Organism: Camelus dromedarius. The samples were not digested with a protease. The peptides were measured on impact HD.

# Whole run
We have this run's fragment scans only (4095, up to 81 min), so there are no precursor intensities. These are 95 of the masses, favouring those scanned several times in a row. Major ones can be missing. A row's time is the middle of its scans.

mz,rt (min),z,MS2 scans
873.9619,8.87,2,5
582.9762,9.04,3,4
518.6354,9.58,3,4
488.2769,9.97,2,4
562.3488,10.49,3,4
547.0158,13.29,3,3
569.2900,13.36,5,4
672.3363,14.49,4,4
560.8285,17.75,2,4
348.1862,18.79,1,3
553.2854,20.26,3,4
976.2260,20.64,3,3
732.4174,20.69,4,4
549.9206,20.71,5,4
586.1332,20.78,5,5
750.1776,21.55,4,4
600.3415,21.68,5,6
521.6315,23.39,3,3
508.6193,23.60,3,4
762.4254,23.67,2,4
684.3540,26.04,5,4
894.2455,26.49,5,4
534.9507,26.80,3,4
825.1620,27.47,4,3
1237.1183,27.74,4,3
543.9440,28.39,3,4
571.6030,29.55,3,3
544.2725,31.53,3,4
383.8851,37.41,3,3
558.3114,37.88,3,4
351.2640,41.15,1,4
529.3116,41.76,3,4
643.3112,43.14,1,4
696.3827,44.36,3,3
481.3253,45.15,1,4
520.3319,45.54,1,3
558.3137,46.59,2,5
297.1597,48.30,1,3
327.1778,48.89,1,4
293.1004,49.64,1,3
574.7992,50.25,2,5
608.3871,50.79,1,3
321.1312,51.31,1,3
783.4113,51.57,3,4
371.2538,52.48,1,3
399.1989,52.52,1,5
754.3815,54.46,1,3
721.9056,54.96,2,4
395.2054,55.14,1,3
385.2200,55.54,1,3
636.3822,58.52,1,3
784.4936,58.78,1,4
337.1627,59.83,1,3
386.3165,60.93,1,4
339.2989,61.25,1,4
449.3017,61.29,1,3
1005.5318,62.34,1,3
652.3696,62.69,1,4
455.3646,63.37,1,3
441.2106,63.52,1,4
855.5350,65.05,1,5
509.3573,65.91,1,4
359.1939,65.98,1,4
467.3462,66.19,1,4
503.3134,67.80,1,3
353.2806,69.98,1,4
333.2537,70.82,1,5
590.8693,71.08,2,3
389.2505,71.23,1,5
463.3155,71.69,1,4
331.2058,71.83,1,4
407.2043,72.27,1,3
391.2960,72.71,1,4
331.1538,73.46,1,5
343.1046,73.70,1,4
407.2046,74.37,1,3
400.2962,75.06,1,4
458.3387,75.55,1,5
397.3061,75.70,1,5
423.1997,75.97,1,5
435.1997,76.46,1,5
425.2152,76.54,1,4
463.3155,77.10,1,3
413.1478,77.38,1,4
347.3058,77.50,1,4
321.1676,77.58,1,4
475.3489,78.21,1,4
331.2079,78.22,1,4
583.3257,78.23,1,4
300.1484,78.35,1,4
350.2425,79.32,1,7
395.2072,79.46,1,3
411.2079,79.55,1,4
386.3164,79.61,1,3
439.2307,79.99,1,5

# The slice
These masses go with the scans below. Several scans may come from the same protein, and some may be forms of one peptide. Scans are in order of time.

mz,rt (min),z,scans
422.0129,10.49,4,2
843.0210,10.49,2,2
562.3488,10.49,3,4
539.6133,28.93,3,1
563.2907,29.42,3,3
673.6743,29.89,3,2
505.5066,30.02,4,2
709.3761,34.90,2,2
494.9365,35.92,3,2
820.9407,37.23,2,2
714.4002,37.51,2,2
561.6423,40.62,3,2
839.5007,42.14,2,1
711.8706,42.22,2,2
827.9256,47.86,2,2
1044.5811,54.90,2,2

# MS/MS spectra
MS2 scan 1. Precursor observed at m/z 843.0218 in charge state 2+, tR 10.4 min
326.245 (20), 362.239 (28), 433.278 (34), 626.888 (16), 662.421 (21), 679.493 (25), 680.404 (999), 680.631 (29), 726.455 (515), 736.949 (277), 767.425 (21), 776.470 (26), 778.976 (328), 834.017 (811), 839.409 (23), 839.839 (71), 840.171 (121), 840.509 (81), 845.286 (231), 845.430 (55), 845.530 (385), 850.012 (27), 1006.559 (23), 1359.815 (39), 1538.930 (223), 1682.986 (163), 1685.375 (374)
Rank 1: VLLPKKTESQKAKSK [high, 99%]
Protein: a variant or close relative of Histone H4 (Cadr_000022263, A0A5N4CQI7)
What each peak is:
362.239  y3
433.278  y4
776.470  y7
1006.559  y9
1359.815  y12
680.404  y12^2
736.949  y13^2
326.245  b3
679.493  b6
626.888  b11^2
662.421  b12^2
726.455  b13^2
1538.930  b14
834.017  prec-18^2

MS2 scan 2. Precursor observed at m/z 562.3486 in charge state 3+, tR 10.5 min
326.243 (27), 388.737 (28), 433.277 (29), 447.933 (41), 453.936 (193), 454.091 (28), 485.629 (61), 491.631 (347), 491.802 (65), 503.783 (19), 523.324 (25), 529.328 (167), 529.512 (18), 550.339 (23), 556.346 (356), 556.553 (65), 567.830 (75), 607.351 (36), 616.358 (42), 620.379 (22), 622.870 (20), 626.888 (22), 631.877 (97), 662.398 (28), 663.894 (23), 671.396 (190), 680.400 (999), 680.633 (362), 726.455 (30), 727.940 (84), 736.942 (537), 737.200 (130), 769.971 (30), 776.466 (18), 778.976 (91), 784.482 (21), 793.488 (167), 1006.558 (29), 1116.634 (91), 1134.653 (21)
The same neutral mass as scan 1, at another charge and at about the same time. Shared peaks include that scan's b3, b11^2, b13^2, y4, y7, y9, y12^2 and y13^2.
Rank 1: VLLPKKTESQKAKSK [high, 99%]
Protein: a variant or close relative of Histone H4 (Cadr_000022263, A0A5N4CQI7)
What each peak is:
433.277  y4
776.466  y7
388.737  y7^2
1006.558  y9
503.783  y9^2
1134.653  y10
567.830  y10^2
631.877  y11^2
680.400  y12^2
453.936  y12^3
736.942  y13^2
491.631  y13^3
793.488  y14^2
529.328  y14^3
326.243  b3
626.888  b11^2
726.455  b13^2
769.971  b14^2
1116.634  y10-18
622.870  y11-18^2
727.940  y13-18^2
784.482  y14-18^2
556.346  prec-18^3

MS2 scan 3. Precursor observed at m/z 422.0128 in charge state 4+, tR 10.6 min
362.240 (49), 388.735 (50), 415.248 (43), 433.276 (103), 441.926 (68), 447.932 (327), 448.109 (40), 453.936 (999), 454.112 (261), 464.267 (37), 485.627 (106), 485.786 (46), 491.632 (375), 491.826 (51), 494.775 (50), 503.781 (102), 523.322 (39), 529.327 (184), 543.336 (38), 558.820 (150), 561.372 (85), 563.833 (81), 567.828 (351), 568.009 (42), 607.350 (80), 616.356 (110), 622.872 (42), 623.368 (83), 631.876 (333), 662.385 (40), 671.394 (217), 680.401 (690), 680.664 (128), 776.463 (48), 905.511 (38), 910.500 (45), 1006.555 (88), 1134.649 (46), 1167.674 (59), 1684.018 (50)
The same neutral mass as scan 2, at another charge and at about the same time. The peaks in common include scan 2's y9^2, y10, y10^2, y11^2, y12^2, y12^3, y13^3 and y14^3.
Rank 1: VLLPKKTESQKAKSK [high, 99%]
Protein: a variant or close relative of Histone H4 (Cadr_000022263, A0A5N4CQI7)
What each peak is:
362.240  y3
433.276  y4
561.372  y5
776.463  y7
388.735  y7^2
905.511  y8
1006.555  y9
503.781  y9^2
1134.649  y10
567.828  y10^2
631.876  y11^2
680.401  y12^2
453.936  y12^3
491.632  y13^3
529.327  y14^3
494.775  y9-18^2
558.820  y10-18^2
622.872  y11-18^2
623.368  y11-17^2

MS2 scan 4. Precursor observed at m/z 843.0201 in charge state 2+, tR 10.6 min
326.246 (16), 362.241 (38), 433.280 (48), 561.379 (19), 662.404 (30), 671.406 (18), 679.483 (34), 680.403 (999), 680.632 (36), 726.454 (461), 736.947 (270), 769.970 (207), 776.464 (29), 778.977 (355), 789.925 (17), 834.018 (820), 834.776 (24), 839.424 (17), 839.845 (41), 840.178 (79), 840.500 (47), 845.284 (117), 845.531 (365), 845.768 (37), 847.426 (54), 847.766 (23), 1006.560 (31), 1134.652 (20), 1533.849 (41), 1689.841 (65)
Same neutral mass as scan 2, at another charge and at about the same time. Shared peaks include that scan's b13^2, b14^2, y4, y7, y9, y10, y12^2 and y13^2.
Rank 1: VLLPKKTESQKAKSK [high, 99%]
Protein: a variant or close relative of Histone H4 (Cadr_000022263, A0A5N4CQI7)
What each peak is:
362.241  y3
433.280  y4
561.379  y5
776.464  y7
1006.560  y9
1134.652  y10
680.403  y12^2
736.947  y13^2
326.246  b3
679.483  b6
662.404  b12^2
726.454  b13^2
769.970  b14^2
834.018  prec-18^2

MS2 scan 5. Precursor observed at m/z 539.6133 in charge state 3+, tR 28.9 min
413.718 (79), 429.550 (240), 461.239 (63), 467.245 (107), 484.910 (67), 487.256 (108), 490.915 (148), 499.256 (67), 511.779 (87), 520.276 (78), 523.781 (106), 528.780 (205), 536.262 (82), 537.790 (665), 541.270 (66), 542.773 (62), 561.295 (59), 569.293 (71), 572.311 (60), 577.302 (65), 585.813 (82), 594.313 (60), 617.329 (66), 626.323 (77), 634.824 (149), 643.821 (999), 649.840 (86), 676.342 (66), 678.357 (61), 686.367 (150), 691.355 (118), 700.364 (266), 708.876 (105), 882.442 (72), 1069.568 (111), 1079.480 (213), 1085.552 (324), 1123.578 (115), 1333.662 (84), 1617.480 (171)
Rank 1: ARHFGKEFTPDLQA [fairly high, 90%]
Protein: Hemoglobin subunit beta (HBB, P68231) (or a close relative)
What each peak is:
569.293  b5
413.718  b7^2
487.256  b8^2
537.790  b9^2
643.821  b11^2
700.364  b12^2
626.323  y6-18
528.780  b9-18^2
577.302  b10-18^2
634.824  b11-18^2
691.355  b12-18^2

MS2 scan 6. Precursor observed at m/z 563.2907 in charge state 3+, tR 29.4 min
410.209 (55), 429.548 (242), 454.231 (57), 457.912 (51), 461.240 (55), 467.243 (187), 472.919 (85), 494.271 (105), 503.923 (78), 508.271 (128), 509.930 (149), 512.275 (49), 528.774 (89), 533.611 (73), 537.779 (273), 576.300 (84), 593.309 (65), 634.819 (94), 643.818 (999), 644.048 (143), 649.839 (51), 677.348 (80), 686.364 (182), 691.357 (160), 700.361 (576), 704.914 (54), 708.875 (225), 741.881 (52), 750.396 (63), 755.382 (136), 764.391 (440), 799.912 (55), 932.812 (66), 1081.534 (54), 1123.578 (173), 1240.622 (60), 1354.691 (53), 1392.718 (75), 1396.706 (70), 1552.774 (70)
Compared with scan 5, this peptide measures about 71.03 Da heavier. Recurring here: scan 5's b9^2, b11^2 and b12^2.
Rank 1: ARHFGKEFTPDLQAA [fairly high, 90%]
Protein: Hemoglobin subunit beta (HBB, P68231) (or a close relative)
What each peak is:
512.275  b4
537.779  b9^2
643.818  b11^2
700.361  b12^2
764.391  b13^2
799.912  b14^2
528.774  b9-18^2
634.819  b11-18^2
691.357  b12-18^2
755.382  b13-18^2
454.231  int PDLQ

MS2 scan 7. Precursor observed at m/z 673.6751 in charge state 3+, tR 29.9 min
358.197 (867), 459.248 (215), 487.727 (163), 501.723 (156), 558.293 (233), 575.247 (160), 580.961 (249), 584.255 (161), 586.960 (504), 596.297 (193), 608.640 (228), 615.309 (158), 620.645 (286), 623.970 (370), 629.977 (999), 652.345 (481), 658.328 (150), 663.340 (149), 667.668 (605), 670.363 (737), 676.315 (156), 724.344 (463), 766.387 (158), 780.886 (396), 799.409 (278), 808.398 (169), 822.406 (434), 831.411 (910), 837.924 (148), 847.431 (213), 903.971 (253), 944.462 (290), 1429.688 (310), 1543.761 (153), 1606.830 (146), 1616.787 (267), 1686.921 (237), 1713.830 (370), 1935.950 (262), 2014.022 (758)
Rank 1: PDLSSHNNHM[Oxidation]AKVLTPEL [high, 99%]
Protein: Creatine kinase B-type (Cadr_000006514, A0A5N4E2R9)
What each peak is:
358.197  y3
459.248  y4
1606.830  y14
847.431  y15^2
903.971  y16^2
501.723  b9^2
575.247  b10^2
724.344  b13^2
780.886  b14^2
831.411  b15^2
944.462  b17^2
1429.688  b13-18
1543.761  b14-17
822.406  b15-18^2
652.345  prec-64^3
667.668  prec-18^3

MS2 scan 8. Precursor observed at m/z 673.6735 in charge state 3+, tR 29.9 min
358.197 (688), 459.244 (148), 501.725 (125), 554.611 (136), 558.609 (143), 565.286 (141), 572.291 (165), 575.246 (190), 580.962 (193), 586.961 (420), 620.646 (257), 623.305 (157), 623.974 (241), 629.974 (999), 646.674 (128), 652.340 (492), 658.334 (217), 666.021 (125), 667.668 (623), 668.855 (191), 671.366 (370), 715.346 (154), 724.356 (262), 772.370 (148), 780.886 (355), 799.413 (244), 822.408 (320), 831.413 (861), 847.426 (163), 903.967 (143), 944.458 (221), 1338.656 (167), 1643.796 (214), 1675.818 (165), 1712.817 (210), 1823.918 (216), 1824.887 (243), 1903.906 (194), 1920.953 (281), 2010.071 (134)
The same precursor as scan 7 and at about the same time. The peaks in common include scan 7's b13^2, b14^2, b15^2, b17^2, y3, y4, y15^2 and y16^2.
Rank 1: PDLSSHNNHM[Oxidation]AKVLTPEL [fairly high, 90%]
Protein: Creatine kinase B-type (Cadr_000006514, A0A5N4E2R9)
What each peak is:
358.197  y3
459.244  y4
847.426  y15^2
565.286  y15^3
903.967  y16^2
501.725  b9^2
575.246  b10^2
724.356  b13^2
780.886  b14^2
831.413  b15^2
944.458  b17^2
1675.818  y15-18
715.346  b13-18^2
772.370  b14-17^2
1643.796  b15-18
822.408  b15-18^2
1823.918  b17-64
652.340  prec-64^3
667.668  prec-18^3

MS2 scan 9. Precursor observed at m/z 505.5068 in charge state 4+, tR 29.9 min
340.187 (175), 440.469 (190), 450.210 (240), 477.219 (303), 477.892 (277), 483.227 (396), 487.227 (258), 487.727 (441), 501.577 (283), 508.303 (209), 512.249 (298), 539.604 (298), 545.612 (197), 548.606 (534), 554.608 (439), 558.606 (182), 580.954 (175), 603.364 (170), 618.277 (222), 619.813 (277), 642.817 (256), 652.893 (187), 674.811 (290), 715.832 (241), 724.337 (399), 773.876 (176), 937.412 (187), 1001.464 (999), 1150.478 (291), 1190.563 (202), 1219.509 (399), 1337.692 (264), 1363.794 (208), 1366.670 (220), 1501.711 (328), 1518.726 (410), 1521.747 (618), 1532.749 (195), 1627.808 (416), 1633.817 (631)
Rank 1: PDLSSHNNHM[Oxidation]AKVLTPEL [low, 60%]; else something else [low, 40%]
Protein: Creatine kinase B-type (Cadr_000006514, A0A5N4E2R9), if the peptide is right
What each peak is:
674.811  b12^2
450.210  b12^3
724.337  b13^2
483.227  b13^3
554.608  b15^3
340.187  y3-18
715.832  b13-17^2

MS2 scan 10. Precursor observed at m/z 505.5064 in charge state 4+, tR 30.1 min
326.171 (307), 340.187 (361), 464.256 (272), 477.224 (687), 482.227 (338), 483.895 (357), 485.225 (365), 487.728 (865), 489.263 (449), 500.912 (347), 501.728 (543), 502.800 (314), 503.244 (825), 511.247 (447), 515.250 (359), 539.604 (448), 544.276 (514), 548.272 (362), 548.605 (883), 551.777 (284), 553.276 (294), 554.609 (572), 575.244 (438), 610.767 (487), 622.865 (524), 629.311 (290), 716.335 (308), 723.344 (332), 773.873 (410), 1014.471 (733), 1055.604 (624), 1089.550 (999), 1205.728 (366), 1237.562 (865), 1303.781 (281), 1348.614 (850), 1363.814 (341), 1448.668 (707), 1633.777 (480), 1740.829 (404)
Rank 1: PDLSSHNNHM[Oxidation]AKVLTPEL [fairly high, 90%]
Protein: Creatine kinase B-type (Cadr_000006514, A0A5N4E2R9)
What each peak is:
326.171  b3
501.728  b9^2
575.244  b10^2
610.767  b11^2
1348.614  b12
554.609  b15^3
340.187  y3-18
482.227  b5-18
1740.829  b16-18

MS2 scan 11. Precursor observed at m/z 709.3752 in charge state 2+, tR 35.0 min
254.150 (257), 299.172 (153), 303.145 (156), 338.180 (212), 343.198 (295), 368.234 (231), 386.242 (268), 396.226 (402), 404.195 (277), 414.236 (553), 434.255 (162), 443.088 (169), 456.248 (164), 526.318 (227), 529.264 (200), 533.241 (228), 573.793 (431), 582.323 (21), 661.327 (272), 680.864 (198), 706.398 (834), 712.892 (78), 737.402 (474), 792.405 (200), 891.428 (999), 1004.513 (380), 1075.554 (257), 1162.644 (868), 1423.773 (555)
Rank 1: GTIAAITEKETHF [high, 99%]
Protein: Sodium-and chloride-dependent GABA transporter 3 (Cadr_000020681, A0A5N4D029)
What each peak is:
303.145  y2
404.195  y3
533.241  y4
661.327  y5
891.428  y7
1004.513  y8
1075.554  y9
573.793  y10^2
680.864  y12^2
343.198  b4
414.236  b5
529.264  y9-18^2
254.150  b3-18
396.226  b5-18
434.255  b9-18^2
386.242  a5

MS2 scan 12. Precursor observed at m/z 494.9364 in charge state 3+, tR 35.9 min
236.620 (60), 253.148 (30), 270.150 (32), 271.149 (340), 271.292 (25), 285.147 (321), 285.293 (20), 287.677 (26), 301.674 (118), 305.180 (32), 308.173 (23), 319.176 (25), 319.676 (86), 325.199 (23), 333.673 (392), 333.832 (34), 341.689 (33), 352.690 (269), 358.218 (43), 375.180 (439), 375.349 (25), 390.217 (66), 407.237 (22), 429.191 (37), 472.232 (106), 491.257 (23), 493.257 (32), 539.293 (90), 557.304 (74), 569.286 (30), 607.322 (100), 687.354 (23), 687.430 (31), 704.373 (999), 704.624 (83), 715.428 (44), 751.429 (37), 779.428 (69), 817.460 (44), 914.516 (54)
Rank 1: ARM[Oxidation]PPPLPARVDF [high, 99%]
Protein: Glial fibrillary acidic protein (Cadr_000019499, A0A5N4D3W8)
What each peak is:
607.322  y5
704.373  y6
352.690  y6^2
817.460  y7
914.516  y8
375.180  b3
472.232  b4
236.620  b4^2
569.286  b5
285.147  b5^2
333.673  b6^2
779.428  b7
390.217  b7^2
687.354  y6-17
715.428  b7-64
751.429  a7
325.199  int PAR
539.293  int PARVD

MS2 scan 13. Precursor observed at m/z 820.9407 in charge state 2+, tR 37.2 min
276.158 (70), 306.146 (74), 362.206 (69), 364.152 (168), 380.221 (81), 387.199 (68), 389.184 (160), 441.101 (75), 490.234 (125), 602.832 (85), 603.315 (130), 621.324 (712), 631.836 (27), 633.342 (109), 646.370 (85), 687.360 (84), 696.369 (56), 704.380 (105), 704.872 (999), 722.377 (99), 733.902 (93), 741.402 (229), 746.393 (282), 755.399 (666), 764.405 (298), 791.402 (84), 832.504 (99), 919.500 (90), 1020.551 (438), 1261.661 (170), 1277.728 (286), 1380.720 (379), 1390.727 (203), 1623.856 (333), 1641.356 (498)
Rank 1: YAELRAKSTPSGFTL [high, 99%]
Protein: Creatine kinase B-type (Cadr_000006514, A0A5N4E2R9)
What each peak is:
380.221  y3
621.324  y6
722.377  y7
1277.728  y12
364.152  b3
633.342  b5
704.380  b6
919.500  b8
1020.551  b9
602.832  b11^2
1261.661  b12
704.872  b13^2
755.399  b14^2
362.206  y3-18
603.315  y6-18
791.402  y8-18
687.360  b6-17
1390.727  b13-18
696.369  b13-17^2
746.393  b14-18^2
306.146  int GFT
389.184  int PSGF
490.234  int PSGFT

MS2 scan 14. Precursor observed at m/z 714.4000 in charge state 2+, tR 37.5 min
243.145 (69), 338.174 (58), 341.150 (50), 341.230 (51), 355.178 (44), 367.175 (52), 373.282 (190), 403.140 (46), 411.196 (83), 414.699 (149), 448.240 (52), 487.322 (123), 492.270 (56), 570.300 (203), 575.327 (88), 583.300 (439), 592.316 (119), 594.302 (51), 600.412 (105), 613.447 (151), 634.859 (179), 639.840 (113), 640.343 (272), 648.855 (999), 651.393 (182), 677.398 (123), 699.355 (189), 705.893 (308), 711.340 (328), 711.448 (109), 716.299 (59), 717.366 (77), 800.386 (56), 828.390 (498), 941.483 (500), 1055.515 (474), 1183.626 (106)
Rank 1: AIRNDEELNKLL [high, 99%]
Protein: Histone H4 (Cadr_000022263, A0A5N4CQI7)
What each peak is:
373.282  y3
487.322  y4
600.412  y5
341.230  b3
570.300  b5
699.355  b6
828.390  b7
414.699  b7^2
941.483  b8
1055.515  b9
1183.626  b10
592.316  b10^2
648.855  b11^2
711.448  y6-18
583.300  b10-18^2
639.840  b11-18^2
640.343  b11-17^2
800.386  a7
705.893  prec-17^2
243.145  int NK

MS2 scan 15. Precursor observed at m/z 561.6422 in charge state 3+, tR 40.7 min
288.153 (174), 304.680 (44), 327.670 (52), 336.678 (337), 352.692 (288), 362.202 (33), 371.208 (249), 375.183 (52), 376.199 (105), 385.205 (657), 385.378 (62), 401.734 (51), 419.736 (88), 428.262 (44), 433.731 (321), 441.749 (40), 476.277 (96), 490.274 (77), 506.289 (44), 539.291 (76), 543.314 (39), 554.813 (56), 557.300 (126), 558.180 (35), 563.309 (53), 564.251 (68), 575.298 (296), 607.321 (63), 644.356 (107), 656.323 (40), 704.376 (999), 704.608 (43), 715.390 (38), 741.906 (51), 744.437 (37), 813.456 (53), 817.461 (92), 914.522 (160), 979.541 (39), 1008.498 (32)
Against scan 12, the neutral mass is about 200.12 Da heavier. Recurring here: that scan's y5, y6, y6^2, y7 and y8. Shifted by that mass, divided by the ion's charge: scan 12's b3 to 575.298 (b5 here), b4^2 to 336.678 (b6^2 here), b5^2 to 385.205 (b7^2 here), b6^2 to 433.731 (b8^2 here), b7 to 979.541 (b9 here).
Rank 1: SLARM[Oxidation]PPPLPARVDF [high, 99%]
Protein: Glial fibrillary acidic protein (Cadr_000019499, A0A5N4D3W8)
What each peak is:
607.321  y5
704.376  y6
352.692  y6^2
817.461  y7
914.522  y8
506.289  y9^2
554.813  y10^2
741.906  y13^2
428.262  b4
575.298  b5
288.153  b5^2
336.678  b6^2
385.205  b7^2
433.731  b8^2
979.541  b9
490.274  b9^2
327.670  b6-18^2
376.199  b7-18^2
371.208  int RVD
375.183  int ARM[Oxidation]
539.291  int PARVD

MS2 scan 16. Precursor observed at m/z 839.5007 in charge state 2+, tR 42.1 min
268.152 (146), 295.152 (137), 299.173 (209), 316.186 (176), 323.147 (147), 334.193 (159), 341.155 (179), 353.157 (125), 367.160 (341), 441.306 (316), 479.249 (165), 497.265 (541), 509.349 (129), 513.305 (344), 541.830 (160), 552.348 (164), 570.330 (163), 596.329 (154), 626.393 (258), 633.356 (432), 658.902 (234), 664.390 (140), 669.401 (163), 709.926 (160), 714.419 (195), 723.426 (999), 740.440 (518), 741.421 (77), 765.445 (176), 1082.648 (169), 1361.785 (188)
Rank 1: STKPVLNKLTVYTTL [high, 98%]
Protein: ceramidase (Cadr_000026560, A0A5N4CFI8)
What each peak is:
334.193  y3
497.265  y4
596.329  y5
1361.785  y12
513.305  b5
626.393  b6
740.440  b7
1082.648  b10
541.830  b10^2
723.426  b13^2
316.186  y3-18
479.249  y4-18
299.173  b3-18
664.390  b12-17^2
714.419  b13-18^2
765.445  b14-17^2
552.348  int PVLNK

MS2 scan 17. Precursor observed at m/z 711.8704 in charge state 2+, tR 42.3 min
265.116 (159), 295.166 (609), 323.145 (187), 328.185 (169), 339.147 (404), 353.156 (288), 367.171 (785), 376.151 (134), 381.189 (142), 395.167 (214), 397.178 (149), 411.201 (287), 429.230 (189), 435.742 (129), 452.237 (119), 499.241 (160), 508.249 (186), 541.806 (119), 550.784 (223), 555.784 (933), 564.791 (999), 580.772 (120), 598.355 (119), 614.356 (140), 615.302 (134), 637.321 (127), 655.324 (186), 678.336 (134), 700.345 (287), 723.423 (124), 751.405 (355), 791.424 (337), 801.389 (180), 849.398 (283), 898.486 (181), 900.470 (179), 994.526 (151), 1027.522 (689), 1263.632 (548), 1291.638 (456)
Rank 1: IDVTKGHFETYL [high, 99%]
Protein: ceramidase (Cadr_000026560, A0A5N4CFI8)
What each peak is:
295.166  y2
994.526  y8
655.324  y11^2
328.185  b3
429.230  b4
614.356  b6
751.405  b7
898.486  b8
1027.522  b9
564.791  b10^2
1291.638  b11
555.784  b10-18^2
637.321  b11-18^2
723.423  a7
1263.632  a11
265.116  int TY

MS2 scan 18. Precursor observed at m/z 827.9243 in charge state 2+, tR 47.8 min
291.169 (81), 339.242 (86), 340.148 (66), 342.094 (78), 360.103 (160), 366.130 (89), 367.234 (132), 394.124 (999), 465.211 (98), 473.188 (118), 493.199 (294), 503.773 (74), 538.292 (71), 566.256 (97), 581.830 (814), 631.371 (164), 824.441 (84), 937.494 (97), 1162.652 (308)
Rank 1: DDYVPKLYEQLSGK [fairly high, 90%]
Protein: Phosphatidylethanolamine-binding protein 1 (Cadr_000028068, A0A5N4C8W3)
What each peak is:
291.169  y3
824.441  y7
937.494  y8
1162.652  y10
581.830  y10^2
631.371  y11^2
394.124  b3
493.199  b4
366.130  a3
339.242  int PKL

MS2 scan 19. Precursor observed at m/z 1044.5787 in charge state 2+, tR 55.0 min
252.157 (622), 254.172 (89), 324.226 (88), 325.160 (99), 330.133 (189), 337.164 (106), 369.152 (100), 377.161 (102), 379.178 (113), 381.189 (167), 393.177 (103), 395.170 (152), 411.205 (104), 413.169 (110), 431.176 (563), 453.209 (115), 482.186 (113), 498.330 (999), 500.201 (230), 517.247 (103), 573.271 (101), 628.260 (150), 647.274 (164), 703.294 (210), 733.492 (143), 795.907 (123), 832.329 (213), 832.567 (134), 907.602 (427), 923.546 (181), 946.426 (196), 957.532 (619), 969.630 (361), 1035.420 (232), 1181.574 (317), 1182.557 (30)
Rank 1: [Acetyl]-ATDTSQGELVHPKALPLIVG [fairly high, 90%]
Protein: Heterochromatin protein 1-binding protein 3 (Cadr_000013368, A0A5N4DCU5)
What each peak is:
498.330  y5
907.602  y9
330.133  b3
431.176  b4
703.294  b7
832.329  b8
1181.574  b11
795.907  b15^2
957.532  b18^2
413.169  b4-18
500.201  b5-18
628.260  b6-18
324.226  int LPL

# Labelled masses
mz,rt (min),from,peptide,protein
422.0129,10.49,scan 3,VLLPKKTESQKAKSK,a variant or close relative of Histone H4 (A0A5N4CQI7)
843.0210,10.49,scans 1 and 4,VLLPKKTESQKAKSK,a variant or close relative of Histone H4 (A0A5N4CQI7)
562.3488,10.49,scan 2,VLLPKKTESQKAKSK,a variant or close relative of Histone H4 (A0A5N4CQI7)
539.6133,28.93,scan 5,ARHFGKEFTPDLQA,HBB (or a close relative)
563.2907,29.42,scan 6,ARHFGKEFTPDLQAA,HBB (or a close relative)
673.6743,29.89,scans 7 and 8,PDLSSHNNHM[Oxidation]AKVLTPEL,Creatine kinase B-type (A0A5N4E2R9)
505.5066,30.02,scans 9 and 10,PDLSSHNNHM[Oxidation]AKVLTPEL,Creatine kinase B-type (A0A5N4E2R9)
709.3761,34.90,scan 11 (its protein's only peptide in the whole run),GTIAAITEKETHF,Sodium-and chloride-dependent GABA transporter 3 (A0A5N4D029) (rests on one peptide)
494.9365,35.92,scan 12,ARM[Oxidation]PPPLPARVDF,Glial fibrillary acidic protein (A0A5N4D3W8)
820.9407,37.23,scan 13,YAELRAKSTPSGFTL,Creatine kinase B-type (A0A5N4E2R9)
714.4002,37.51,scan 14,AIRNDEELNKLL,Histone H4 (A0A5N4CQI7)
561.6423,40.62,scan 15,SLARM[Oxidation]PPPLPARVDF,Glial fibrillary acidic protein (A0A5N4D3W8)
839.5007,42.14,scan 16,STKPVLNKLTVYTTL,ceramidase (A0A5N4CFI8)
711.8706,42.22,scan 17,IDVTKGHFETYL,ceramidase (A0A5N4CFI8)
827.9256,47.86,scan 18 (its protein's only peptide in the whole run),DDYVPKLYEQLSGK,Phosphatidylethanolamine-binding protein 1 (A0A5N4C8W3) (rests on one peptide)
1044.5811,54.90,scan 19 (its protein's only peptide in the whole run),[Acetyl]-ATDTSQGELVHPKALPLIVG,Heterochromatin protein 1-binding protein 3 (A0A5N4DCU5) (rests on one peptide)

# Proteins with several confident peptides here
- Scans 1, 2, 3, 4 and 14: 2 peptides of Histone H4 (Cadr_000022263, A0A5N4CQI7) or of its close relatives.
- Scans 5 and 6: 2 peptides of Hemoglobin subunit beta (HBB, P68231). These scans cover residues 116-130 of its 147 residues.
- Scans 7, 8, 10 and 13: 2 peptides of Creatine kinase B-type (Cadr_000006514, A0A5N4E2R9). These scans cover residues 110-142 of its 444 residues. Scan 9 may belong here too.
- Scans 12 and 15: 2 peptides of Glial fibrillary acidic protein (Cadr_000019499, A0A5N4D3W8). These scans cover residues 67-81 of its 461 residues.
- Scans 16 and 17: 2 peptides of ceramidase (Cadr_000026560, A0A5N4CFI8). These scans cover residues 107-133 of its 143 residues.